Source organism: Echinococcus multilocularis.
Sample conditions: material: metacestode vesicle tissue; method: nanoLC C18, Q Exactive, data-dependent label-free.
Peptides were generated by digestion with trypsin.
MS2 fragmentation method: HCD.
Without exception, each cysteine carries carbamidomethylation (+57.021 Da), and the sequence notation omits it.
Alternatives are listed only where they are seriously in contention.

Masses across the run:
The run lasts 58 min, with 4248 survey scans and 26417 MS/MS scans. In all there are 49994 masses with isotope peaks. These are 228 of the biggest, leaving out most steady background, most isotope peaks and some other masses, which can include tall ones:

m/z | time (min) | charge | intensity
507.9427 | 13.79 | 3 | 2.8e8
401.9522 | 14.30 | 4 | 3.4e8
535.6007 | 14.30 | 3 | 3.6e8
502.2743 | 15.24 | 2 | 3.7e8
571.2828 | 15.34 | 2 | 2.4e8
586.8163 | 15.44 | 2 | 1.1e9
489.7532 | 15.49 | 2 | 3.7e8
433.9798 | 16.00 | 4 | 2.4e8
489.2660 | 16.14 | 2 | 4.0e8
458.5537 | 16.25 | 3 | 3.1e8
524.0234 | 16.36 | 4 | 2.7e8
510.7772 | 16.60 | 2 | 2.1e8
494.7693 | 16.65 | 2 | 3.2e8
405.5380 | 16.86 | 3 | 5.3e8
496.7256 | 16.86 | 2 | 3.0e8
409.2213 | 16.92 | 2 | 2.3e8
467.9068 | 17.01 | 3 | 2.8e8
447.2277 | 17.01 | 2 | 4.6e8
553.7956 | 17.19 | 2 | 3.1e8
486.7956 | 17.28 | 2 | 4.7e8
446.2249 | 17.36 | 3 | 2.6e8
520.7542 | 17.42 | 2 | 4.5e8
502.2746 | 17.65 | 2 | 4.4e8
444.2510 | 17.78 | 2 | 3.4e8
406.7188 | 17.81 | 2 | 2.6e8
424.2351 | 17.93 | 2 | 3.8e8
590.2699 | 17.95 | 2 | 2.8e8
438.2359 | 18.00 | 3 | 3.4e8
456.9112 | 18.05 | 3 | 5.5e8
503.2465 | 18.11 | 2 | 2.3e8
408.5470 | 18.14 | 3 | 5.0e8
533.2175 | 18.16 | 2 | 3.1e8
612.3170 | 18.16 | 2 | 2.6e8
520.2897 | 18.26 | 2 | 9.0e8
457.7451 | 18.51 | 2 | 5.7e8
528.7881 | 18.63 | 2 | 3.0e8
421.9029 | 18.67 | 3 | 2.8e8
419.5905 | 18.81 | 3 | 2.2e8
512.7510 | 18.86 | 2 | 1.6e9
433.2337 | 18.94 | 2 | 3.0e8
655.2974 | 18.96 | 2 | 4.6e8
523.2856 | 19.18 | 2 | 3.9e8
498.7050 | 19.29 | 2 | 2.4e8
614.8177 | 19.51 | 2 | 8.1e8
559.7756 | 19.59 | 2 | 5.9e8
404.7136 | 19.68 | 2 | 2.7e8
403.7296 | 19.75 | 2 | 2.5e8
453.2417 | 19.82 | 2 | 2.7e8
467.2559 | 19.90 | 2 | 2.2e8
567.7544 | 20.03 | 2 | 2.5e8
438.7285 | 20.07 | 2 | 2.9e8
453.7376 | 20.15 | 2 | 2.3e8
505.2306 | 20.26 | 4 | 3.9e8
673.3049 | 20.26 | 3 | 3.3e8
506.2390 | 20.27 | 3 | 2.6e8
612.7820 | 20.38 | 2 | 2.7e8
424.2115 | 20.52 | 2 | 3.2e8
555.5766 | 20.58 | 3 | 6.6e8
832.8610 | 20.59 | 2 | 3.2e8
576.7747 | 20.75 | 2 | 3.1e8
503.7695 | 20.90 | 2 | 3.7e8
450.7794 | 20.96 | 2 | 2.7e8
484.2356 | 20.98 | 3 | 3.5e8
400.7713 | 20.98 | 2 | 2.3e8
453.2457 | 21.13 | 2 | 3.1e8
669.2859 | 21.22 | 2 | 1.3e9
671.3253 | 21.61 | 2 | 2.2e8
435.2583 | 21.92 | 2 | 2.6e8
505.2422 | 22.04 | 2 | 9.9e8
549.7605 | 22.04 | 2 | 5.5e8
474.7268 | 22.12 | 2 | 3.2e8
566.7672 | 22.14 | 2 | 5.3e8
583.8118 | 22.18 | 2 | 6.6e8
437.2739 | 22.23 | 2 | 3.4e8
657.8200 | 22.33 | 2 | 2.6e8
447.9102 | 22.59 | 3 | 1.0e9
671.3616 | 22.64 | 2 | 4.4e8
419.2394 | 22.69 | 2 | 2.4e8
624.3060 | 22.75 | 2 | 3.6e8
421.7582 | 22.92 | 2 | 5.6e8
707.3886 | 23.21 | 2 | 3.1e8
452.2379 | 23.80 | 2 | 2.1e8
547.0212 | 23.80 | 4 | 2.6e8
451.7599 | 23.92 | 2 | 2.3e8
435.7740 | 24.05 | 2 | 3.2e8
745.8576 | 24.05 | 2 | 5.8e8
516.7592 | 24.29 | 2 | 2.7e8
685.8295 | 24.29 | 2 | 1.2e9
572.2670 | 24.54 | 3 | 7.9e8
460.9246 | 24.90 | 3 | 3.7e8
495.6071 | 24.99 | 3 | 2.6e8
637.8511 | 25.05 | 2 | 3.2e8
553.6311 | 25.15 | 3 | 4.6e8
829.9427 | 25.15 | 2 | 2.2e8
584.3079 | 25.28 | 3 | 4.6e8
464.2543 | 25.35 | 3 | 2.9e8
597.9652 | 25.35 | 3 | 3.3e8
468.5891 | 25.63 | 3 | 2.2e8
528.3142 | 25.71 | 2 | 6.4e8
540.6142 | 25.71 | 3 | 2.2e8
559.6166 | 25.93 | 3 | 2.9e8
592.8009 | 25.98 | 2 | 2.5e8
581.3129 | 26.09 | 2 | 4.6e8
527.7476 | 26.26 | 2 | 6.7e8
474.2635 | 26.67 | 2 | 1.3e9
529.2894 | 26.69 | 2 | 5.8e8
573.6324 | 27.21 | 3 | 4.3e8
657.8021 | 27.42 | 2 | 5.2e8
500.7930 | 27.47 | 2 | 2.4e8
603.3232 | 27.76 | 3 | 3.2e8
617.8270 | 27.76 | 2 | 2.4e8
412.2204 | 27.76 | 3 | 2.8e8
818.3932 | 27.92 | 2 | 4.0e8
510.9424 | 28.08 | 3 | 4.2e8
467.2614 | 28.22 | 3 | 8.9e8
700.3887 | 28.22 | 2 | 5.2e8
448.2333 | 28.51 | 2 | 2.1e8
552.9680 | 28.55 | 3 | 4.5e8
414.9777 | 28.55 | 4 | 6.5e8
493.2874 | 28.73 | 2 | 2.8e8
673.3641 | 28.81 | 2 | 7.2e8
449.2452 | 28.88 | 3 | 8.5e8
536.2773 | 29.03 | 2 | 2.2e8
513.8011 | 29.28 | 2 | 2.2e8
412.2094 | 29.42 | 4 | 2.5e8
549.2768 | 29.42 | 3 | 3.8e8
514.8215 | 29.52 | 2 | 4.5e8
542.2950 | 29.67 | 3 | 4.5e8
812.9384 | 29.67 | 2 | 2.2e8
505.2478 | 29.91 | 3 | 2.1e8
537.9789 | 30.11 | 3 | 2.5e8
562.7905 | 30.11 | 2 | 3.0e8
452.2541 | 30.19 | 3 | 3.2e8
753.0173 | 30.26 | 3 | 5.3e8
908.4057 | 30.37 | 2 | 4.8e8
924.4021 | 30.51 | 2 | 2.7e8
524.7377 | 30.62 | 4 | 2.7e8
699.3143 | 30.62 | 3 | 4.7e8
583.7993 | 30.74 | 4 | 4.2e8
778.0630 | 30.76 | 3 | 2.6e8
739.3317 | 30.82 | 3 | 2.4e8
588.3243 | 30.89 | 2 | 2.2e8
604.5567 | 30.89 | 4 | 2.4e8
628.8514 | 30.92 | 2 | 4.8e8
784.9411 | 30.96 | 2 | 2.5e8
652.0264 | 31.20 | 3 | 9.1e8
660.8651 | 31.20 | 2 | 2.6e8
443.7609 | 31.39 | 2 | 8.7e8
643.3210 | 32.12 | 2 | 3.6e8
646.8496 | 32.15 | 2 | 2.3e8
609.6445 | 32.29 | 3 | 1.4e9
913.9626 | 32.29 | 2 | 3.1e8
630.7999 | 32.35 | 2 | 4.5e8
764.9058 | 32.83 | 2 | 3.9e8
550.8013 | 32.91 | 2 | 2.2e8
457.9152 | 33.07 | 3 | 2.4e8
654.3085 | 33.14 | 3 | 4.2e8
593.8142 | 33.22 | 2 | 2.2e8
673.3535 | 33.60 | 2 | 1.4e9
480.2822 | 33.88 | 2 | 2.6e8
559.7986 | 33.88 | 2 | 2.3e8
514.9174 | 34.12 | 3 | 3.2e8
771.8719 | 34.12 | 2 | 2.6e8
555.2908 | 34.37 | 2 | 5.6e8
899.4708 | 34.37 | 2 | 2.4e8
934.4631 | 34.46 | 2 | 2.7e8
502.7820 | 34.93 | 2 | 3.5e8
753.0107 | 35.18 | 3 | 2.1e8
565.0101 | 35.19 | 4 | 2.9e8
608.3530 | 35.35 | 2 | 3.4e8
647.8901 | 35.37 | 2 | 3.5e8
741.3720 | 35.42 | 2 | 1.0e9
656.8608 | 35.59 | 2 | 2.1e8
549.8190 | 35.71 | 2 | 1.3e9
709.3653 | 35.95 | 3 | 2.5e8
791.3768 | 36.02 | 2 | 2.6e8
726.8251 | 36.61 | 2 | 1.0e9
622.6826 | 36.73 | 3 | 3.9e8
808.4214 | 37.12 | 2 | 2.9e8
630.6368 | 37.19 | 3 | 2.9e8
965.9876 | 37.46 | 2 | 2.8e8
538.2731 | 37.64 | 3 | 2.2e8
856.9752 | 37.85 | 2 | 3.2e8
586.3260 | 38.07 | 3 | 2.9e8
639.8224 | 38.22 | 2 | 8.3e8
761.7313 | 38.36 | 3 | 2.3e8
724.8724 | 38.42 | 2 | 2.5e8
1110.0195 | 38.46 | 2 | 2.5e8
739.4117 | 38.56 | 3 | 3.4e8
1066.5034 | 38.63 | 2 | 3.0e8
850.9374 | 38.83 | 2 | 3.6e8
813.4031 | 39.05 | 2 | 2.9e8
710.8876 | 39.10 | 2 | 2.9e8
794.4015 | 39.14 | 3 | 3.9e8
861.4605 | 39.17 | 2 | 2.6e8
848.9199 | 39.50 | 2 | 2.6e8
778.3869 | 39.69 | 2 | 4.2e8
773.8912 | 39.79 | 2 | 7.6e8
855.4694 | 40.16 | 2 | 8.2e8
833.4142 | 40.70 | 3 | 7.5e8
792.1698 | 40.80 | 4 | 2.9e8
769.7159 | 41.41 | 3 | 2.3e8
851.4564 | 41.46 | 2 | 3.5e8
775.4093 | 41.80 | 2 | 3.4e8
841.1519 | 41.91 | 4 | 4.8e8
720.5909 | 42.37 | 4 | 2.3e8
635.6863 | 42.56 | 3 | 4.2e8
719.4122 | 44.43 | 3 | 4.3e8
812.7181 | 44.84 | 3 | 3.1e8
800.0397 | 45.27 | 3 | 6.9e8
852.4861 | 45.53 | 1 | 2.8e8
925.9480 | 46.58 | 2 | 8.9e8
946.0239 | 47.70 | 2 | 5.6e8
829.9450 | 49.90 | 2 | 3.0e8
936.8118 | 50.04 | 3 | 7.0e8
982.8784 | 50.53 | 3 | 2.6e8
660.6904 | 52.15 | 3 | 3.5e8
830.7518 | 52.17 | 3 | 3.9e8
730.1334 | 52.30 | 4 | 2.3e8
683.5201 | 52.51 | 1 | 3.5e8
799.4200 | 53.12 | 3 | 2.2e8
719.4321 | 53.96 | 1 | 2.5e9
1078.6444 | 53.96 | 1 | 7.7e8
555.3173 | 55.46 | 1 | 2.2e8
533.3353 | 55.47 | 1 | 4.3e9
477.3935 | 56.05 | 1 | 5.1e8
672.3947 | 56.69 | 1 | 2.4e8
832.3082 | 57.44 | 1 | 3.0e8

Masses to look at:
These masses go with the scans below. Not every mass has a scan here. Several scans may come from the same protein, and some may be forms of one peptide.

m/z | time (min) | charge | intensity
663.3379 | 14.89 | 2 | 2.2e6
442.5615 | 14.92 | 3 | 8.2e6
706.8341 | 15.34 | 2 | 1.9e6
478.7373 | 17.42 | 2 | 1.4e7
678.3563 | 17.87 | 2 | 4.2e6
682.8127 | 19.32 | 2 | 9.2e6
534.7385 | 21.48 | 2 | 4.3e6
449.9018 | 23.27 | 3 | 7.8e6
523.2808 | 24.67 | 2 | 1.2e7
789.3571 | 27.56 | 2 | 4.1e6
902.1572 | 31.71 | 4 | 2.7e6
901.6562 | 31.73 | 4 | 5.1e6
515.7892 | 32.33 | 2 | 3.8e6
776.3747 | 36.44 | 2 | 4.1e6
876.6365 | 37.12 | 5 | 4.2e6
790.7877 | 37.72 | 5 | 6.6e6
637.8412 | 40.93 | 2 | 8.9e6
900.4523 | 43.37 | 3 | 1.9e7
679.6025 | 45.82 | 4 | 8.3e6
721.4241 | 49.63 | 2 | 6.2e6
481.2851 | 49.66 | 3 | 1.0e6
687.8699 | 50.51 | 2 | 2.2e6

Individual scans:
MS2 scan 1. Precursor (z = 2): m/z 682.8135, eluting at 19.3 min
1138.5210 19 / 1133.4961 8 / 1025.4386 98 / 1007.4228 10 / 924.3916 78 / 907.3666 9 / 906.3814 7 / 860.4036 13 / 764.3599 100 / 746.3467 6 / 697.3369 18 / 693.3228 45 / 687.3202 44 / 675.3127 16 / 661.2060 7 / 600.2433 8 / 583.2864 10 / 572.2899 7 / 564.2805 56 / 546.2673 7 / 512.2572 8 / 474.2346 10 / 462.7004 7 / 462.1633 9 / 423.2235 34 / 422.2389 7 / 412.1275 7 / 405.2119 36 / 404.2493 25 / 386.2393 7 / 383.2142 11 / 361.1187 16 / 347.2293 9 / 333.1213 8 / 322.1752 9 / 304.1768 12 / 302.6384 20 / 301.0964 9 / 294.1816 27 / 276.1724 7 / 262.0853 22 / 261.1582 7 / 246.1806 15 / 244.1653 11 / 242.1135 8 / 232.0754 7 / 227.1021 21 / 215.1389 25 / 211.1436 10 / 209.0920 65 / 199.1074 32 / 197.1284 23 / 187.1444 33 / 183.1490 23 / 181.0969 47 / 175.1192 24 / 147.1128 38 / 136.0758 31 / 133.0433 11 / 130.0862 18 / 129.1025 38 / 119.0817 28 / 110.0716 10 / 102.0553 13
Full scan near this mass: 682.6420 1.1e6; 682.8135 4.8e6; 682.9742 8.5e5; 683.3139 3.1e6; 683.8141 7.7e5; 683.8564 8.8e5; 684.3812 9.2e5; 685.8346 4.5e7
Best candidate: EPITCAECGTVK (0.99)
Peaks accounted for: 102.0553: a1 | 129.1025: y1-18 | 130.0862: y1-17 | 133.0433: imm C(cam) | 147.1128: y1 | 183.1490: int PI-28 | 187.1444: int IT-28 | 197.1284: int IT-18 | 199.1074: a2 | 209.0920: b2-18 | 211.1436: int PI | 215.1389: int IT | 227.1021: b2 | 232.0754: int CA | 246.1806: y2 | 262.0853: int TC | 322.1752: b3-18 | 333.1213: int TCA | 347.2293: y3 | 361.1187: int CAE | 386.2393: y4-18 | 404.2493: y4 | 423.2235: b4-18 | 462.1633: int TCAE | 462.7004: y8^2 | 546.2673: y5-18 | 564.2805: y5 | 675.3127: y6-18 | 693.3228: y6 | 746.3467: y7-18 | 764.3599: y7 | 906.3814: y8-18 | 907.3666: y8-17 | 924.3916: y8 | 1007.4228: y9-18 | 1025.4386: y9 | 1138.5210: y10
Probably mixed in: RFPGNDPESGEYNAEAHR (3+), giving 175.1192: y1 | 304.1768: b2 | 383.2142: y3 | 512.2572: y4 | 572.2899: b5 | 687.3202: b6 | 697.3369: y6 | 860.4036: y7 | 1133.4961: y10

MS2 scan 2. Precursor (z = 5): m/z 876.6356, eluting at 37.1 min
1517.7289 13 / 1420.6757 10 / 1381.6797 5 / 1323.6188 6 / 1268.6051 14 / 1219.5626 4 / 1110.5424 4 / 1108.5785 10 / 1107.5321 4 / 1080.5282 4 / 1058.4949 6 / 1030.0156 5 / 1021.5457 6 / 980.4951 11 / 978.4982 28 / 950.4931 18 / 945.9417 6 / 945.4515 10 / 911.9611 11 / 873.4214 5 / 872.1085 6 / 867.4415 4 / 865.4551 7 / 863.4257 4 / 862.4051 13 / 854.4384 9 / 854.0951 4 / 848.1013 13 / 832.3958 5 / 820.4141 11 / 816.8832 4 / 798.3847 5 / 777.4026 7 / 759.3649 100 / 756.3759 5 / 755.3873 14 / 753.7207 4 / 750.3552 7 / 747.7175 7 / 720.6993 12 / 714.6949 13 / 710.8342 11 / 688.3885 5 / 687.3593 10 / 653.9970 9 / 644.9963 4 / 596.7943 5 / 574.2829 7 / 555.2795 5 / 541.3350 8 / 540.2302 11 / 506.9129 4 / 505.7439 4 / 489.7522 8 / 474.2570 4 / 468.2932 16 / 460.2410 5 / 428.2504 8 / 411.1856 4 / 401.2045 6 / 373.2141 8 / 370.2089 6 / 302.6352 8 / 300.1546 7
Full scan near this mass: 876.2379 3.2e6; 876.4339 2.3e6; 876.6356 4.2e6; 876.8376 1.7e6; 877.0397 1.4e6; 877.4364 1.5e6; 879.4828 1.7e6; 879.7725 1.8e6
Best candidate: IADKLFFDVRPGSNFDHVTVAETAIDPPSEEPGHINSPEK at M+3 (0.99)
Peaks accounted for: 300.1546: b3 | 373.2141: y3 | 401.2045: int TVAE | 411.1856: int PPSE | 428.2504: b4 | 460.2410: y4 | 489.7522: y9^2 | 540.2302: int PPSEE | 541.3350: b5 | 574.2829: y5 | 653.9970: b17^3 | 687.3593: y6 | 710.8342: y13^2 | 720.6993: b19^3 | 750.3552: y14-18^2 | 753.7207: b20^3 | 759.3649: y14^2 | 777.4026: b21^3 | 816.8832: y15^2 | 820.4141: b22^3 | 854.0951: b23^3 | 854.4384: b15^2 | 863.4257: y8-18 | 873.4214: y16^2 | 911.9611: b16^2 | 950.4931: b8 | 978.4982: y9 | 980.4951: b17^2 | 1030.0156: b18^2 | 1080.5282: b19^2 | 1107.5321: y10 | 1219.5626: y11-17 | 1268.6051: y24-18^2 | 1323.6188: y12 | 1420.6757: y13 | 1517.7289: y14

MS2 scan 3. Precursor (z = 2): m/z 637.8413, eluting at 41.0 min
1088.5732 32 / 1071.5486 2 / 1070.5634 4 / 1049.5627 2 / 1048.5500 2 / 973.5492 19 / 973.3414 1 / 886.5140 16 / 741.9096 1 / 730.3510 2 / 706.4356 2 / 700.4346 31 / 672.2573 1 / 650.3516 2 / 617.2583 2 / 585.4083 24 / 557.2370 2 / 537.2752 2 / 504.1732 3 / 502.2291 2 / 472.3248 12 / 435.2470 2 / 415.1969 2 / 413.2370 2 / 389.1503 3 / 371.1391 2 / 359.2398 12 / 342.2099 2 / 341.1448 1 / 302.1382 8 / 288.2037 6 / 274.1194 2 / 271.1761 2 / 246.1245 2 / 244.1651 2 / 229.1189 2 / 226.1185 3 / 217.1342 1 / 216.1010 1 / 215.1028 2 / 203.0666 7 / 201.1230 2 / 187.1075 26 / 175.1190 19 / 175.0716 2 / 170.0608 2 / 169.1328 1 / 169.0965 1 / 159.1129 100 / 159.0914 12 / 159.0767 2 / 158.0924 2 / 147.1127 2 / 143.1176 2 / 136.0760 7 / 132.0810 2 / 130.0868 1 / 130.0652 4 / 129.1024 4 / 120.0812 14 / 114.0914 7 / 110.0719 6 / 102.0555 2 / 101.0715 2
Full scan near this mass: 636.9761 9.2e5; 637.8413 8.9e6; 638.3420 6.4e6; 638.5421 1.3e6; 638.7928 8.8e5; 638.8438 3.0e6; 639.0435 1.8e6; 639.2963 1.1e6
Best candidate: SVDSWDLLAIR (0.99)
Peaks accounted for: 158.0924: y1-17 | 159.0914: imm W | 159.1129: a2 | 169.0965: b2-18 | 175.0716: int DS-28 | 175.1190: y1 | 187.1075: b2 | 201.1230: int DL-28 | 203.0666: int DS | 215.1028: int VD | 229.1189: int DL | 246.1245: int SW-28 | 271.1761: y2-17 | 274.1194: int SW | 288.2037: y2 | 302.1382: b3 | 342.2099: y3-17 | 359.2398: y3 | 413.2370: int DLLA | 415.1969: int WDL | 435.2470: y7-17^2 | 472.3248: y4 | 502.2291: int SWDL | 504.1732: int DSWD | 557.2370: b5-18 | 585.4083: y5 | 672.2573: b6-18 | 700.4346: y6 | 886.5140: y7 | 973.5492: y8 | 1070.5634: y9-18 | 1071.5486: y9-17 | 1088.5732: y9

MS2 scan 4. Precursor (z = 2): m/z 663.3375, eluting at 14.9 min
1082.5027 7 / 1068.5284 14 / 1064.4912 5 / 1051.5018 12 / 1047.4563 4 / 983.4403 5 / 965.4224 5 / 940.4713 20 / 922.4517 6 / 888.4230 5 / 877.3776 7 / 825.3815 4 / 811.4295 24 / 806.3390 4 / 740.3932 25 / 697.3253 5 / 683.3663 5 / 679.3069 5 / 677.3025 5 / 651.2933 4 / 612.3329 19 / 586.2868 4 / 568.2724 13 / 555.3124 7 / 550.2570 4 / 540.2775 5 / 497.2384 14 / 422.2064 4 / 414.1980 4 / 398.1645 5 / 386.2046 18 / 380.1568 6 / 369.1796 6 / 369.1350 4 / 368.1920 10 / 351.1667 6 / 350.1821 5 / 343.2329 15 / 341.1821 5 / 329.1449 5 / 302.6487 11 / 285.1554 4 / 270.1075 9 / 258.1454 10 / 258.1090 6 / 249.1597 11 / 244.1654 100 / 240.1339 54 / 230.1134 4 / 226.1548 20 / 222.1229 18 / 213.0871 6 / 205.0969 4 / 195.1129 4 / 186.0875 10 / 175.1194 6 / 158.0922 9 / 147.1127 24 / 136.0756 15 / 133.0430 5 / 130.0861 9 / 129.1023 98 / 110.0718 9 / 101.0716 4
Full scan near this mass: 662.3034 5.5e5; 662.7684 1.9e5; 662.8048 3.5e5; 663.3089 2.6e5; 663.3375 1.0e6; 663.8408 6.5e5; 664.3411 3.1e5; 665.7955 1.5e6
Best candidate: EKQEAGAGPDVPK (0.99)
Peaks accounted for: 101.0716: imm Q | 129.1023: y1-18 | 130.0861: y1-17 | 147.1127: y1 | 186.0875: int GAG | 213.0871: int PD | 226.1548: y2-18 | 230.1134: int QE-28 | 240.1339: b2-18 | 244.1654: y2 | 258.1090: int QE | 258.1454: b2 | 270.1075: int GPD | 329.1449: int QEA | 343.2329: y3 | 368.1920: b3-18 | 369.1796: b3-17 | 386.2046: b3 | 497.2384: b4-18 | 555.3124: y5 | 568.2724: b5-18 | 586.2868: b5 | 612.3329: y6 | 683.3663: y7 | 740.3932: y8 | 811.4295: y9 | 922.4517: y10-18 | 940.4713: y10 | 965.4224: b10-18 | 983.4403: b10 | 1051.5018: y11-17 | 1064.4912: b11-18 | 1068.5284: y11 | 1082.5027: b11

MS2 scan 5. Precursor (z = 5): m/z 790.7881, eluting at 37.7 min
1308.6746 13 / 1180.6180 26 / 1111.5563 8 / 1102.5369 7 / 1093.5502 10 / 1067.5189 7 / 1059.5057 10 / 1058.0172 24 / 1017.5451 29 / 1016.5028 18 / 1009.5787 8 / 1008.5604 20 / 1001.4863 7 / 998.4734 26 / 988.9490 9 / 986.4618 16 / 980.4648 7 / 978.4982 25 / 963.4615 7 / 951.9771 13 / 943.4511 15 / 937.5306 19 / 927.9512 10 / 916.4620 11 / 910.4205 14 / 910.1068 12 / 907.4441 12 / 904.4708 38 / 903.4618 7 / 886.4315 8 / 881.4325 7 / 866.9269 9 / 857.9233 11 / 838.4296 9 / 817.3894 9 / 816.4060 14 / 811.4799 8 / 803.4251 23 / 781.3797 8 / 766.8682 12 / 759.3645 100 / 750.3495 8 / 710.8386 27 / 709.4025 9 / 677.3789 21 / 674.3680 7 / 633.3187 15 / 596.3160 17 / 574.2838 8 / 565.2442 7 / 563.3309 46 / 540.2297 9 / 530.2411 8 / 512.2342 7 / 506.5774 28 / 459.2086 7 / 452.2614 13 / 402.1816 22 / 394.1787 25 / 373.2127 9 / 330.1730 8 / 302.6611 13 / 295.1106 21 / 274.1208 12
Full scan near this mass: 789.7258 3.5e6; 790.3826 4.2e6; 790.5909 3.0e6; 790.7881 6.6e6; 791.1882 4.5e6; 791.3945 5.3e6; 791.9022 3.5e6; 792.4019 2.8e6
Best candidate: LFFDVRPGSNFDHVTVAETAIDPPSEEPGHINSPEK at M+1 (0.90)
Peaks accounted for: 373.2127: y3 | 506.5774: y14^3 | 540.2297: int PPSEE | 574.2838: y5 | 710.8386: y13^2 | 750.3495: y14-18^2 | 759.3645: y14^2 | 766.8682: b13^2 | 816.4060: b14^2 | 857.9233: b15-18^2 | 866.9269: b15^2 | 907.4441: b16-18^2 | 916.4620: b16^2 | 951.9771: b17^2 | 978.4982: y9 | 1016.5028: b18^2 | 1058.0172: b19-18^2 | 1059.5057: y20^2 | 1093.5502: b20-18^2 | 1102.5369: b20^2

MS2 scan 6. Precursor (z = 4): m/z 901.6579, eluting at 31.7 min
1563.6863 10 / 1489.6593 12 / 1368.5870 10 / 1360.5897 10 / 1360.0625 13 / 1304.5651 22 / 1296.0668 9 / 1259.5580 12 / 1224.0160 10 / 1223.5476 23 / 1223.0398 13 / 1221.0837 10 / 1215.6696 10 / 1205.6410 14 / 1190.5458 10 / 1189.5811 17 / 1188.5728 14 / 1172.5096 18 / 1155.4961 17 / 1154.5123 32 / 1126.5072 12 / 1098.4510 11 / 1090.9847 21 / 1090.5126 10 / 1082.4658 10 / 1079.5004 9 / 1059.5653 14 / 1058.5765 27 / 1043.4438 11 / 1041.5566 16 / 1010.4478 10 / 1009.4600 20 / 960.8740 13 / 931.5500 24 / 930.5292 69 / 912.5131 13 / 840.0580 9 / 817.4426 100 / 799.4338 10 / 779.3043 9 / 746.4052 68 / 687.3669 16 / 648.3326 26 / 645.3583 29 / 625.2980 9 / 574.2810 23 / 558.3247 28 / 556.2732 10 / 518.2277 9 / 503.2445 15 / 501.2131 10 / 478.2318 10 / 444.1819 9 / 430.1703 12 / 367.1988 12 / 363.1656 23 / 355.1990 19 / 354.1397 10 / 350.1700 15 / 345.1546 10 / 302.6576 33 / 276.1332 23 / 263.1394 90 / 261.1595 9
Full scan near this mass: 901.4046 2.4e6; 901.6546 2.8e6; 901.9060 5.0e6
Best candidate: YVSQFGGGAQYTYYHDEDDSNFQLATSGKEPK at M+1 (0.99)
Peaks accounted for: 263.1394: b2 | 276.1332: int QF | 345.1546: int SQF-18 | 350.1700: b3 | 355.1990: y3-18 | 363.1656: int SQF | 478.2318: b4 | 558.3247: y5 | 625.2980: b5 | 645.3583: y6 | 746.4052: y7 | 799.4338: y8-18 | 817.4426: y8 | 912.5131: y9-18 | 930.5292: y9 | 1009.4600: y18^2 | 1041.5566: y10-17 | 1058.5765: y10 | 1082.4658: y19-17^2 | 1090.9847: y19^2 | 1172.5096: y20^2 | 1205.6410: y11 | 1223.0398: y21^2 | 1223.5476: y21^2 iso1 | 1259.5580: b12 | 1296.0668: y22-17^2 | 1304.5651: y22^2 | 1368.5870: y23^2 | 1489.6593: y27^2

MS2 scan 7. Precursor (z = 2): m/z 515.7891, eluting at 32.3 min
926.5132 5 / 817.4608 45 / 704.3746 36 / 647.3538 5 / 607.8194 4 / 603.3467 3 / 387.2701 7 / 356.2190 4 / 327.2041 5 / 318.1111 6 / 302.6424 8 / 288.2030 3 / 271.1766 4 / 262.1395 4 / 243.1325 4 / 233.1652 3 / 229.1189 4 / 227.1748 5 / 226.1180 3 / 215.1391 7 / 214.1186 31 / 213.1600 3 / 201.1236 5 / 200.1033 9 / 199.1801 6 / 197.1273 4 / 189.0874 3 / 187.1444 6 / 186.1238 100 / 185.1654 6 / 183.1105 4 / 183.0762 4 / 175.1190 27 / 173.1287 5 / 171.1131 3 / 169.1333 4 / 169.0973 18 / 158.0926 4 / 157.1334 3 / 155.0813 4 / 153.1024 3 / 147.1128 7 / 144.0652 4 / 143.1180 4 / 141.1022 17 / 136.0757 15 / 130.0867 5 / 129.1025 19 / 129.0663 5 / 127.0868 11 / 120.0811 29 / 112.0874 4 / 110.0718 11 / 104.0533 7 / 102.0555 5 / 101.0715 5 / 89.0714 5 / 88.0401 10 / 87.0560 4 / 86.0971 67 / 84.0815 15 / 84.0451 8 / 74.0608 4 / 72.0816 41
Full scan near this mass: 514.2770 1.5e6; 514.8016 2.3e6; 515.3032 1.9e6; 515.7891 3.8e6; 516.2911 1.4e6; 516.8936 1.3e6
Best candidate: NVLGMEVLR (0.99)
Peaks accounted for: 72.0816: imm V | 84.0451: imm E-18 | 86.0971: imm L/I | 87.0560: a1 | 102.0555: imm E | 104.0533: imm M | 112.0874: imm R-17 | 143.1180: int LG-28 | 158.0926: y1-17 | 171.1131: int LG | 175.1190: y1 | 185.1654: int VL-28 | 186.1238: a2 | 201.1236: int EV-28 | 213.1600: int VL | 214.1186: b2 | 229.1189: int EV | 271.1766: y2-17 | 288.2030: y2 | 318.1111: int GME | 327.2041: b3 | 387.2701: y3 | 647.3538: y5 | 704.3746: y6 | 817.4608: y7

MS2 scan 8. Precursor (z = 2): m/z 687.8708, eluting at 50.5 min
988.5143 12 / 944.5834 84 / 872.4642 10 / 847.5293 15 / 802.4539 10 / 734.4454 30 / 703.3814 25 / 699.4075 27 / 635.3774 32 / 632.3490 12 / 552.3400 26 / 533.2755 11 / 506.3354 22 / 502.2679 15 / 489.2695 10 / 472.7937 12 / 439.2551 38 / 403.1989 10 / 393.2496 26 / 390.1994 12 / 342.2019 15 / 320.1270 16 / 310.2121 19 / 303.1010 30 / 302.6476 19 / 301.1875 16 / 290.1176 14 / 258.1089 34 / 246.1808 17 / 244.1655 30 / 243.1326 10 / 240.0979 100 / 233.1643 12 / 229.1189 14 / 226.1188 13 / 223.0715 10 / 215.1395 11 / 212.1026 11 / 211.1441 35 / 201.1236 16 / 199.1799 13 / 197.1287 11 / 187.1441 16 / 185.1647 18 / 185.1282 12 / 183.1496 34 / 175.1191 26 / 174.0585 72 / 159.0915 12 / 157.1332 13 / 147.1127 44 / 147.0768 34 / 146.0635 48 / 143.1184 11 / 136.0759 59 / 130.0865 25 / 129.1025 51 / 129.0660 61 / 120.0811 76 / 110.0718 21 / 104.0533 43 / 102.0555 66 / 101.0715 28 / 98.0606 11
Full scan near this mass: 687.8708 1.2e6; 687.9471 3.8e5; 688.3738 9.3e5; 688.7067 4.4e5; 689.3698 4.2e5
Best candidate: (ac)-MEQPLVELFVK (0.99)
Peaks accounted for: 101.0715: imm Q | 102.0555: imm E | 104.0533: imm M | 120.0811: imm F | 129.1025: y1-18 | 130.0865: y1-17 | 146.0635: a1 | 147.1127: y1 | 174.0585: b1 | 246.1808: y2 | 303.1010: b2 | 310.2121: int PLV | 342.2019: int LVE | 390.1994: int ELF | 393.2496: y3 | 439.2551: int PLVE | 472.7937: y8^2 | 489.2695: int VELF | 506.3354: y4 | 552.3400: int PLVEL | 635.3774: y5 | 699.4075: int PLVELF | 734.4454: y6 | 847.5293: y7 | 944.5834: y8

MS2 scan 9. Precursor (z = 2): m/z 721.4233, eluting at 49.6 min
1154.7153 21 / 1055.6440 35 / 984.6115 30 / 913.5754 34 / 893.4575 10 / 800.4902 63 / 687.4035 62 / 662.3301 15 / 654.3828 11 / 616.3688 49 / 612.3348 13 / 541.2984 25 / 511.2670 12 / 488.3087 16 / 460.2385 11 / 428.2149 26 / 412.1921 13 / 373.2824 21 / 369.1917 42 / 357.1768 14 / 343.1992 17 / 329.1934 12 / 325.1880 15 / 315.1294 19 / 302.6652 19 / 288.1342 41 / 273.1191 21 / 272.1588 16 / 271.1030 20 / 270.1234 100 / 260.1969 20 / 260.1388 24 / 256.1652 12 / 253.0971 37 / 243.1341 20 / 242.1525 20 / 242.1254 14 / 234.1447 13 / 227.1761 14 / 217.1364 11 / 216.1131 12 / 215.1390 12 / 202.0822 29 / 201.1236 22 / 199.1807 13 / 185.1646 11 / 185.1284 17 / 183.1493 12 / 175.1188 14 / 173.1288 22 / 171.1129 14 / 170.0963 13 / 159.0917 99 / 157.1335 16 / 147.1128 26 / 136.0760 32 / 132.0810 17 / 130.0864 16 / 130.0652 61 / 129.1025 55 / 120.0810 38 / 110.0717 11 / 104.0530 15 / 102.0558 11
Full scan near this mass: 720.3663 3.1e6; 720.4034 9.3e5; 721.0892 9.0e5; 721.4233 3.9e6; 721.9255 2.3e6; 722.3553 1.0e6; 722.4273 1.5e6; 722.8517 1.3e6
Best candidate: WTVAAILAGADLLK (0.99)
Peaks accounted for: 129.1025: y1-18 | 130.0864: y1-17 | 147.1128: y1 | 157.1335: int AI-28 | 159.0917: imm W | 171.1129: int VA | 173.1288: int TV-28 | 185.1284: int AI | 199.1807: int IL-28 | 201.1236: int TV | 227.1761: int IL | 242.1525: int VAA | 256.1652: int AAI | 260.1388: a2 | 260.1969: y2 | 270.1234: b2-18 | 272.1588: int TVA | 288.1342: b2 | 315.1294: int AGAD | 343.1992: int TVAA | 357.1768: int GADL | 369.1917: b3-18 | 373.2824: y3 | 488.3087: y4 | 511.2670: b5-18 | 616.3688: y6 | 687.4035: y7 | 800.4902: y8 | 913.5754: y9 | 984.6115: y10 | 1055.6440: y11 | 1154.7153: y12

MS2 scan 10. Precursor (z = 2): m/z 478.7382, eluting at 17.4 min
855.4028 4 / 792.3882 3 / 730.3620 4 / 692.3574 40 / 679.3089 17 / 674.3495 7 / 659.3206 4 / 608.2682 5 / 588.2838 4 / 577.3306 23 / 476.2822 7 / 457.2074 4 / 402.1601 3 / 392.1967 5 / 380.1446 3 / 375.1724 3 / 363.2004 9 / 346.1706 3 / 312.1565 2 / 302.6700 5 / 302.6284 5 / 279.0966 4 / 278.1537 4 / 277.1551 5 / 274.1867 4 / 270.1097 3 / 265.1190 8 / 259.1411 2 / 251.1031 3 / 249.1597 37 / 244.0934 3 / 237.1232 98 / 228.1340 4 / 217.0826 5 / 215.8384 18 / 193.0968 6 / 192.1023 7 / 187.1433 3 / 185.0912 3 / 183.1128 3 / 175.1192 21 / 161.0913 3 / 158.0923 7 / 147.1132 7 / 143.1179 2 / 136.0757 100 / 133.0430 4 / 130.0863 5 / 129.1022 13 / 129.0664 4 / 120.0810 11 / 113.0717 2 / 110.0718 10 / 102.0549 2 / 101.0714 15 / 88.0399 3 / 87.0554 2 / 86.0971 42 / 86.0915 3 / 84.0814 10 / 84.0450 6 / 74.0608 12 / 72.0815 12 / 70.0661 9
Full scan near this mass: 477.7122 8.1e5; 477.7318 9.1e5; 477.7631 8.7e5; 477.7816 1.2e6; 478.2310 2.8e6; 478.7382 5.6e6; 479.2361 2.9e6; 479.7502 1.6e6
Best candidate: TYDTISTR (0.99)
Peaks accounted for: 74.0608: a1 | 86.0971: imm L/I | 88.0399: imm D | 136.0757: imm Y | 158.0923: y1-17 | 175.1192: y1 | 217.0826: int DT | 237.1232: a2 | 251.1031: int YD-28 | 259.1411: y2-17 | 265.1190: b2 | 279.0966: int YD | 346.1706: y3-17 | 363.2004: y3 | 380.1446: b3 | 476.2822: y4 | 577.3306: y5 | 674.3495: y6-18 | 692.3574: y6

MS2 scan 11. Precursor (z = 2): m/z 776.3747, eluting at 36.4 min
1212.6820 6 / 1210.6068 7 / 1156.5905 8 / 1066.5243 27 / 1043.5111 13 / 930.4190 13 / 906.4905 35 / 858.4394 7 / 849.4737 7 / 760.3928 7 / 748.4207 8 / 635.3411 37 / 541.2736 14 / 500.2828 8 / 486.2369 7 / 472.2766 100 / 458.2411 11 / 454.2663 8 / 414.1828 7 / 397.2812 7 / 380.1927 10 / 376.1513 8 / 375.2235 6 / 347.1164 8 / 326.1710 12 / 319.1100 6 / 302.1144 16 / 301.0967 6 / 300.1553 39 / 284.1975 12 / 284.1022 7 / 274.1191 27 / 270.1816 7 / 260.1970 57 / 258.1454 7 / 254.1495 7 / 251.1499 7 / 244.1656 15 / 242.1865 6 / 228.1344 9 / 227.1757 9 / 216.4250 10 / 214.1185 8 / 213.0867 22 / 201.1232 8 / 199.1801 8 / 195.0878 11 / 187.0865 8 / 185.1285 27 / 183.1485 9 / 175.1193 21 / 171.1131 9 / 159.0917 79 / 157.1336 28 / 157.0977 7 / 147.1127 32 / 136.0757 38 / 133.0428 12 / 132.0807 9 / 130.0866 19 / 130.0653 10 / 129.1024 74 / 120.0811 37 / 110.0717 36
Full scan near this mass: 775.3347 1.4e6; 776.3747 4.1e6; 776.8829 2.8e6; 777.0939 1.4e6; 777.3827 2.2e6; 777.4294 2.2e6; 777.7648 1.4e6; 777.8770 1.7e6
Best candidate: IADWCGTIYPDLK (0.90)
Peaks accounted for: 129.1024: y1-18 | 130.0866: y1-17 | 133.0428: imm C(cam) | 136.0757: imm Y | 147.1127: y1 | 157.1336: a2 | 159.0917: imm W | 185.1285: b2 | 213.0867: int PD | 242.1865: y2-18 | 260.1970: y2 | 274.1191: int DW-28 | 300.1553: b3 | 302.1144: int DW | 326.1710: int PDL | 347.1164: int WC | 375.2235: y3 | 376.1513: int YPD | 454.2663: y4-18 | 458.2411: a4 | 472.2766: y4 | 486.2369: b4 | 635.3411: y5 | 748.4207: y6 | 849.4737: y7 | 906.4905: y8 | 1066.5243: y9
Probably mixed in: AVLLLLSSSQPGPDR (2+), giving 171.1131: b2 | 175.1193: y1 | 284.1975: b3 | 397.2812: b4 | 541.2736: y5 | 1043.5111: y10 | 1156.5905: y11

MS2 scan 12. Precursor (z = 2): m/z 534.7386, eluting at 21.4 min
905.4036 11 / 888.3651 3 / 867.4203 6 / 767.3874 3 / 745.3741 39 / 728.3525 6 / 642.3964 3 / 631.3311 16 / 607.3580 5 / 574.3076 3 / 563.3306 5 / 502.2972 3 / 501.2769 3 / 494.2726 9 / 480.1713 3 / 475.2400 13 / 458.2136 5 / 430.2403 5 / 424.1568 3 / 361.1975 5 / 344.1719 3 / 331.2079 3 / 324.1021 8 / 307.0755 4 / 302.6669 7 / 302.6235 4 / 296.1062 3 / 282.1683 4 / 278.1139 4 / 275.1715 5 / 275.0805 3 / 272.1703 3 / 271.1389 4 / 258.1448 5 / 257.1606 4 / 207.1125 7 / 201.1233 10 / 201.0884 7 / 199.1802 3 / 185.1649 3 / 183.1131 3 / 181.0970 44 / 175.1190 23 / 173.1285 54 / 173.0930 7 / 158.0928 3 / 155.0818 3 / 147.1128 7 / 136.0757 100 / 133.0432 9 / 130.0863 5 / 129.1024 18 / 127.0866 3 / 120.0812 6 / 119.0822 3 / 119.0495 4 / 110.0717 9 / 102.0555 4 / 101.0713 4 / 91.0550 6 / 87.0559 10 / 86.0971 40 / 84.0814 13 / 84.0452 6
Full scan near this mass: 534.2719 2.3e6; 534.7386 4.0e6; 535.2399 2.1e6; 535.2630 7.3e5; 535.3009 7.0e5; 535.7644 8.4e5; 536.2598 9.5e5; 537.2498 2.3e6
Best candidate: YCNGVNWR (0.99)
Peaks accounted for: 87.0559: imm N | 133.0432: imm C(cam) | 136.0757: imm Y | 158.0928: y1-17 | 175.1190: y1 | 271.1389: int NGV | 296.1062: a2 | 324.1021: b2 | 344.1719: y2-17 | 361.1975: y2 | 458.2136: y3-17 | 475.2400: y3 | 574.3076: y4 | 631.3311: y5 | 728.3525: y6-17 | 745.3741: y6 | 905.4036: y7

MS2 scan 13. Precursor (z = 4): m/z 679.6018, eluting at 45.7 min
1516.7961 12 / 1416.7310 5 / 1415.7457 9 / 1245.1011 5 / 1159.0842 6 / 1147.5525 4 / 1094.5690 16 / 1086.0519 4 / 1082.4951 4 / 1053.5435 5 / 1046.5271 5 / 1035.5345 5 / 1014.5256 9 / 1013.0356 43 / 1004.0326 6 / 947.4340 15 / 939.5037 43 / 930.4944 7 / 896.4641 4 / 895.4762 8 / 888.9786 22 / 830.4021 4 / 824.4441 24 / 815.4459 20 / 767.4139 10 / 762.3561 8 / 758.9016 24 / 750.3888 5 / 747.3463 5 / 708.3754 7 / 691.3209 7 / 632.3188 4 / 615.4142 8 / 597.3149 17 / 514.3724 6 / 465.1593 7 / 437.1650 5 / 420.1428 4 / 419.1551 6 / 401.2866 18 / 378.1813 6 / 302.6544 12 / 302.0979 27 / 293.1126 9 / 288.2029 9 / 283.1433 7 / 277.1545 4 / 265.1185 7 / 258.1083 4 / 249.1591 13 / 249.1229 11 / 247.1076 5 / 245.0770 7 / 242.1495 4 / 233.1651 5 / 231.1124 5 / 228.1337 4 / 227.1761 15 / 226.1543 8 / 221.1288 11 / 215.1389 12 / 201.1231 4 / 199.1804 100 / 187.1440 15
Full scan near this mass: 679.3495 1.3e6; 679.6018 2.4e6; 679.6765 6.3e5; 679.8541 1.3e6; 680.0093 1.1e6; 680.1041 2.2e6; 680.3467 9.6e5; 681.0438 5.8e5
Best candidate: no peptide assigned

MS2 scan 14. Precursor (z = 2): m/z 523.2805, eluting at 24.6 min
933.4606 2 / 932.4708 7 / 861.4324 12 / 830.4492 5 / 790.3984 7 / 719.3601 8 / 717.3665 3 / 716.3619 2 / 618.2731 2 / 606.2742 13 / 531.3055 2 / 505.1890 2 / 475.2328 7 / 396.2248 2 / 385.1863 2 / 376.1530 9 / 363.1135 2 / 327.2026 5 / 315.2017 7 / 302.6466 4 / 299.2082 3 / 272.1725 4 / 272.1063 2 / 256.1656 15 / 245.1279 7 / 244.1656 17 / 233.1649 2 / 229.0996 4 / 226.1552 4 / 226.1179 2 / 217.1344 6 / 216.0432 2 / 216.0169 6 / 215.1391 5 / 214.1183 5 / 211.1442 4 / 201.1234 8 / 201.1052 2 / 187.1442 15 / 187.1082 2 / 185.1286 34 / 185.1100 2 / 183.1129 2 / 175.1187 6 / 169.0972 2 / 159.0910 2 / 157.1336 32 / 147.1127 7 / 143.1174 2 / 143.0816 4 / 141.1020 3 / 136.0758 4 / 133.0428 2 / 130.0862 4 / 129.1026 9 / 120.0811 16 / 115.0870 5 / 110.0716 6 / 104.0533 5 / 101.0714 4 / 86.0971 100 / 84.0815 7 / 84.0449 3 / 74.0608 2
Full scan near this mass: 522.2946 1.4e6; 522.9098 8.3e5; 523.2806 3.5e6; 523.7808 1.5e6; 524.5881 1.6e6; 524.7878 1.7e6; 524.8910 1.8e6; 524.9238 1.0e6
Best candidate: IAAAIMCAPK (0.99)
Peaks accounted for: 84.0815: imm K-17 | 86.0971: imm L/I | 104.0533: imm M | 115.0870: int AA-28 | 129.1026: y1-18 | 130.0862: y1-17 | 133.0428: imm C(cam) | 141.1020: int AP-28 | 143.0816: int AA | 147.1127: y1 | 157.1336: a2 | 169.0972: int AP | 185.1286: b2 | 214.1183: int AAA | 226.1552: y2-18 | 244.1656: y2 | 256.1656: b3 | 299.2082: a4 | 315.2017: y3 | 327.2026: b4 | 363.1135: int MCA | 475.2328: y4 | 606.2742: y5 | 719.3601: y6 | 790.3984: y7 | 861.4324: y8 | 932.4708: y9

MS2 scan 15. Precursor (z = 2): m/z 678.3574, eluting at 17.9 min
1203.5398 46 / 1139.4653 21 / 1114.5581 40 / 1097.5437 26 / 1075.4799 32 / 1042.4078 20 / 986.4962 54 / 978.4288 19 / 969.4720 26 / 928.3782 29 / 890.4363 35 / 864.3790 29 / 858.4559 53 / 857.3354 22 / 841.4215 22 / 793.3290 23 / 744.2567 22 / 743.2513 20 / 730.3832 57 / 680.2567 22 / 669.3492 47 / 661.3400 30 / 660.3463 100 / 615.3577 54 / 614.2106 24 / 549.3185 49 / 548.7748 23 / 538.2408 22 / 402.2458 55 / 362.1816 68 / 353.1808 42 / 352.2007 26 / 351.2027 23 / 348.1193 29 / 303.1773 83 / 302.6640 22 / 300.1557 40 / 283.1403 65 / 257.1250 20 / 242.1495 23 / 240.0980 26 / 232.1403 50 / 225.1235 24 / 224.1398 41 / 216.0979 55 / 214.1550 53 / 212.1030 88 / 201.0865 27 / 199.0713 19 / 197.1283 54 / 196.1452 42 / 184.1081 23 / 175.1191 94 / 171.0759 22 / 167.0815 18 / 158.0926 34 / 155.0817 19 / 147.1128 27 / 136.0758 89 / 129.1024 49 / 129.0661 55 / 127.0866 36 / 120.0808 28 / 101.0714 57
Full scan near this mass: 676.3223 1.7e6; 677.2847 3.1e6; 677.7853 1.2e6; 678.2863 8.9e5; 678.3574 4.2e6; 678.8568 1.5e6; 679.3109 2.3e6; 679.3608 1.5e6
Best candidate: QLQQQDNVVAGR (0.99)
Peaks accounted for: 101.0714: a1 | 158.0926: y1-17 | 175.1191: y1 | 214.1550: a2 | 224.1398: b2-18 | 225.1235: b2-17 | 232.1403: y2 | 242.1495: b2 | 303.1773: y3 | 352.2007: b3-18 | 353.1808: b3-17 | 402.2458: y4 | 548.7748: y10-18^2 | 615.3577: y6 | 669.3492: precursor-18^2 | 730.3832: y7 | 841.4215: y8-17 | 969.4720: y9-17 | 986.4962: y9 | 1114.5581: y10

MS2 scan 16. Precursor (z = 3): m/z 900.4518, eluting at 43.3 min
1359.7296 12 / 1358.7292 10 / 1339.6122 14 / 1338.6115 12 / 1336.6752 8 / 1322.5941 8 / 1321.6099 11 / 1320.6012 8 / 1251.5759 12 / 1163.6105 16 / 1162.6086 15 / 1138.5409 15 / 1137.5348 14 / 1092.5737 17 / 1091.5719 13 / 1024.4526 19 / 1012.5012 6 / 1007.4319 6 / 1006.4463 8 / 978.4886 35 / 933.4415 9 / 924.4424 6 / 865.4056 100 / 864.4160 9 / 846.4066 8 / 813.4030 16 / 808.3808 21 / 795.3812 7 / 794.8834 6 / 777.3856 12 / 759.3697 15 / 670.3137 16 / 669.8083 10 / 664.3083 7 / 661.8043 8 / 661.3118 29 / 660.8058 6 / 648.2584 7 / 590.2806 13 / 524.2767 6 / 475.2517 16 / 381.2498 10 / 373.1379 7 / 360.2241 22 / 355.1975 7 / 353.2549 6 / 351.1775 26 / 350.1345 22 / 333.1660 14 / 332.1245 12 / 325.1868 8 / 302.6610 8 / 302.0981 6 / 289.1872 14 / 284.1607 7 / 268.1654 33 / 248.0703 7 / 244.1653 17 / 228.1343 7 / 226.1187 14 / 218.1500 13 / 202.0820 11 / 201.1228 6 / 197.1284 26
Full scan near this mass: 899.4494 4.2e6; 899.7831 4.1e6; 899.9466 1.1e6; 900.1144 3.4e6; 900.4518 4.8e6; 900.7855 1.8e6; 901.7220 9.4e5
Best candidate: unidentified

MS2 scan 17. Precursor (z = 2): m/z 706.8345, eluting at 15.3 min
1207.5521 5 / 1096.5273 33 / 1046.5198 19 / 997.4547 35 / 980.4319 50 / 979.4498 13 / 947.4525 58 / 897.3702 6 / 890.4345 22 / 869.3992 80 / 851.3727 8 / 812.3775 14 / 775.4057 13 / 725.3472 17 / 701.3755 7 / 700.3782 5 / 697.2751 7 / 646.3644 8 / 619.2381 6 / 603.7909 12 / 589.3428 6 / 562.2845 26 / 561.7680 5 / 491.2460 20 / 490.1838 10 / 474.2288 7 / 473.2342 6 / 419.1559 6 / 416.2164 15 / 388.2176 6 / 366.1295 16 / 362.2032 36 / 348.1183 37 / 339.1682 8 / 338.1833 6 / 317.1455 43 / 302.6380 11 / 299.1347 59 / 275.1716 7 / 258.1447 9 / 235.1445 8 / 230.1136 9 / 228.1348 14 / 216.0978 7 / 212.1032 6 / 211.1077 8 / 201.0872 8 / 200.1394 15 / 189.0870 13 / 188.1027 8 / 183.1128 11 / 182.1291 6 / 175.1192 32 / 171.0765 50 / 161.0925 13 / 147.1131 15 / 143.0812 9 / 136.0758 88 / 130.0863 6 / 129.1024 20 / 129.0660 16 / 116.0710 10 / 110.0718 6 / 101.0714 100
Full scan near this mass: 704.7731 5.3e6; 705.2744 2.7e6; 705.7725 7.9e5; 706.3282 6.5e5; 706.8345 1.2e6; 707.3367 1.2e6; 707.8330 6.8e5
Best candidate: STQVQGSYAESQK (0.99)
Peaks accounted for: 101.0714: imm Q | 129.1024: y1-18 | 130.0863: y1-17 | 136.0758: imm Y | 147.1131: y1 | 161.0925: a2 | 171.0765: b2-18 | 188.1027: int SQ-28 | 189.0870: b2 | 200.1394: int QV-28 | 201.0872: int AE | 212.1032: int TQ-18 | 216.0978: int SQ | 228.1348: int QV | 230.1136: int TQ | 258.1447: y2-17 | 275.1716: y2 | 299.1347: b3-18 | 317.1455: b3 | 362.2032: y3 | 388.2176: a4 | 416.2164: b4 | 473.2342: y4-18 | 491.2460: y4 | 562.2845: y5 | 603.7909: y11-18^2 | 725.3472: y6 | 812.3775: y7 | 869.3992: y8 | 979.4498: y9-18 | 980.4319: y9-17 | 997.4547: y9 | 1096.5273: y10 | 1207.5521: y11-17

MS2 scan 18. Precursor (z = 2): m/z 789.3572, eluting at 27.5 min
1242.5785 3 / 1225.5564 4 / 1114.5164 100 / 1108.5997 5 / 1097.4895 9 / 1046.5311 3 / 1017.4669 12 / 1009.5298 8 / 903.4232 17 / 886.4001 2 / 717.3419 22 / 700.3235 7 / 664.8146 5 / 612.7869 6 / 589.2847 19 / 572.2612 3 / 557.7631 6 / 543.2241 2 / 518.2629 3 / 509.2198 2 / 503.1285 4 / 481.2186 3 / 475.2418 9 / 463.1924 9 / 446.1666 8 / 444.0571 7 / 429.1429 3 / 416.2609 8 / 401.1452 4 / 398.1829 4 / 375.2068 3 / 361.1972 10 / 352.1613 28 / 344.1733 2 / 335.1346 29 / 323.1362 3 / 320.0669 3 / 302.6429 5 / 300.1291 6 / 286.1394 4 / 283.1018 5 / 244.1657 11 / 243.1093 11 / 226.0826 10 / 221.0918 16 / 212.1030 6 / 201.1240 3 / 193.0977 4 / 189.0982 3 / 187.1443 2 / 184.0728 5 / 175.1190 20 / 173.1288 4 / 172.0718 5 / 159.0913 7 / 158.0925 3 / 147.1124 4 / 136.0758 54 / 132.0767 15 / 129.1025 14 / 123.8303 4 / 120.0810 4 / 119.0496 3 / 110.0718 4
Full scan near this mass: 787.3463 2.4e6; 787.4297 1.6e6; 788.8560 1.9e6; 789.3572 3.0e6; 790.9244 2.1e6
Best candidate: YGNQPNWQNNWR at M+1 (0.99)
Peaks accounted for: 136.0758: imm Y | 158.0925: y1-17 | 159.0913: imm W | 172.0718: int GN | 175.1190: y1 | 193.0977: a2 | 212.1030: int PN | 221.0918: b2 | 243.1093: int NQ | 300.1291: int GNQ | 335.1346: b3 | 344.1733: y2-17 | 361.1972: y2 | 398.1829: int PNW | 446.1666: b4-17 | 463.1924: b4 | 475.2418: y3 | 543.2241: b5-17 | 557.7631: y8^2 | 572.2612: y4-17 | 589.2847: y4 | 717.3419: y5 | 886.4001: y6-17 | 903.4232: y6 | 1017.4669: y7 | 1097.4895: y8-17 | 1114.5164: y8 | 1225.5564: y9-17 | 1242.5785: y9

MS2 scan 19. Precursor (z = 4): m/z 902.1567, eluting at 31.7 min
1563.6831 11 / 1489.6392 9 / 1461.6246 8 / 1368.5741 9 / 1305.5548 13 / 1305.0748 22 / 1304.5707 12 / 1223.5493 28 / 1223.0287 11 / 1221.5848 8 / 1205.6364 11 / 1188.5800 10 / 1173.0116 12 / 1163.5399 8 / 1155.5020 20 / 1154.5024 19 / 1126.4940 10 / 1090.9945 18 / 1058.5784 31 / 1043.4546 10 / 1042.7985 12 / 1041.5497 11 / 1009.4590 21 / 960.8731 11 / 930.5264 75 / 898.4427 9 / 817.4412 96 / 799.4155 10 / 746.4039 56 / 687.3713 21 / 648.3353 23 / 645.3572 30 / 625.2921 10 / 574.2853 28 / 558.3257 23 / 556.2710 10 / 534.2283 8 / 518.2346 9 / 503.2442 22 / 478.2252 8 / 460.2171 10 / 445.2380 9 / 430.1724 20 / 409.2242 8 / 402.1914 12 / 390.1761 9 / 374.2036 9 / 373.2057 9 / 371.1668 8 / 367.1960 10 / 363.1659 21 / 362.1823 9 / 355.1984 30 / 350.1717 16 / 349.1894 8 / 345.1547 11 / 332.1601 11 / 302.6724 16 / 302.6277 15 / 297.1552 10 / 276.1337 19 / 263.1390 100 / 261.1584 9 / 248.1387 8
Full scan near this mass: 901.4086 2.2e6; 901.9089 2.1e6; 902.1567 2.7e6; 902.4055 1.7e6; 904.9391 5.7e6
Best candidate: YVSQFGGGAQYTYYHDEDDSNFQLATSGKEPK at M+3 (0.90)
Peaks accounted for: 248.1387: int QF-28 | 263.1390: b2 | 276.1337: int QF | 332.1601: b3-18 | 345.1547: int SQF-18 | 350.1717: b3 | 355.1984: y3-18 | 363.1659: int SQF | 373.2057: y3 | 374.2036: int TSGK | 390.1761: int NFQ | 409.2242: y8^2 | 460.2171: b4-18 | 478.2252: b4 | 558.3257: y5 | 625.2921: b5 | 645.3572: y6 | 746.4039: y7 | 799.4155: y8-18 | 817.4412: y8 | 930.5264: y9 | 1009.4590: y18^2 | 1041.5497: y10-17 | 1058.5784: y10 | 1090.9945: y19^2 | 1205.6364: y11 | 1223.0287: y21^2 | 1304.5707: y22^2 | 1305.0748: y22^2 iso1 | 1489.6392: y27^2

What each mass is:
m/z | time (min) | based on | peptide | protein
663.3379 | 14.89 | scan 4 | EKQEAGAGPDVPK | Eukaryotic translation initiation factor 3 subunit D (A0A068YJN8)
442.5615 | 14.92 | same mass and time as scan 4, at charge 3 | EKQEAGAGPDVPK | Eukaryotic translation initiation factor 3 subunit D (A0A068YJN8)
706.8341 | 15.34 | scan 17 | STQVQGSYAESQK | Cleavage stimulation factor subunit 3 (A0A068XXN8)
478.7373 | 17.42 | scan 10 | TYDTISTR | Eukaryotic translation initiation factor 3 subunit D (A0A068YJN8)
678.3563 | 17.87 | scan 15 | QLQQQDNVVAGR | Cleavage stimulation factor subunit 3 (A0A068XXN8)
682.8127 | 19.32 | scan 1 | EPITCAECGTVK | Eukaryotic translation initiation factor 3 subunit D (A0A068YJN8)
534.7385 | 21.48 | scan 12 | YCNGVNWR | Eukaryotic translation initiation factor 3 subunit D (A0A068YJN8)
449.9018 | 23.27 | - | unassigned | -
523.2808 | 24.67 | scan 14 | IAAAIMCAPK | Eukaryotic translation initiation factor 3 subunit D (A0A068YJN8)
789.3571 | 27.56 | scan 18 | YGNQPNWQNNWR at M+1 | Eukaryotic translation initiation factor 3 subunit D (A0A068YJN8)
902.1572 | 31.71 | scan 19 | YVSQFGGGAQYTYYHDEDDSNFQLATSGKEPK at M+3 | Eukaryotic translation initiation factor 3 subunit D (A0A068YJN8)
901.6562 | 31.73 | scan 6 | YVSQFGGGAQYTYYHDEDDSNFQLATSGKEPK at M+1 | Eukaryotic translation initiation factor 3 subunit D (A0A068YJN8)
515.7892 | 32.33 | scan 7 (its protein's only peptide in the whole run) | NVLGMEVLR | Glyoxalase domain containing 4 (A0A068Y934) (rests on one peptide)
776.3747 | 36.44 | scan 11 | IADWCGTIYPDLK | Eukaryotic translation initiation factor 3 subunit D (A0A068YJN8)
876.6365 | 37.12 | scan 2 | IADKLFFDVRPGSNFDHVTVAETAIDPPSEEPGHINSPEK at M+3 | Eukaryotic translation initiation factor 3 subunit D (A0A068YJN8)
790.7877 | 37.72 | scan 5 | LFFDVRPGSNFDHVTVAETAIDPPSEEPGHINSPEK at M+1 | Eukaryotic translation initiation factor 3 subunit D (A0A068YJN8)
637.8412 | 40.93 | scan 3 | SVDSWDLLAIR | Eukaryotic translation initiation factor 3 subunit D (A0A068YJN8)
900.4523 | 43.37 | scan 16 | unassigned | -
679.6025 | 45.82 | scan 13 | unassigned | -
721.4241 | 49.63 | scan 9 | WTVAAILAGADLLK | Eukaryotic translation initiation factor 3 subunit D (A0A068YJN8)
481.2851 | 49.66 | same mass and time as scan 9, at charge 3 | WTVAAILAGADLLK | Eukaryotic translation initiation factor 3 subunit D (A0A068YJN8)
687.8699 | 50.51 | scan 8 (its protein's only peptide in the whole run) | (ac)-MEQPLVELFVK | Chloride intracellular channel exc 4 (A0A087VYW9) (rests on one peptide)

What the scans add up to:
- Scans 1, 2, 3, 4, 5, 6, 9, 10, 11, 12, 14, 18 and 19: 12 peptides of Eukaryotic translation initiation factor 3 subunit D (EmuJ_001125000, A0A068YJN8). These scans cover residues 49-61, 66-97, 160-171, 231-242, 247-254, 294-354, 434-446, 460-467 and 492-505 of its 615 residues.
- Scans 15 and 17: 2 peptides of Cleavage stimulation factor subunit 3 (EmuJ_000442500, A0A068XXN8). These scans cover residues 151-163 and 726-737 of its 801 residues.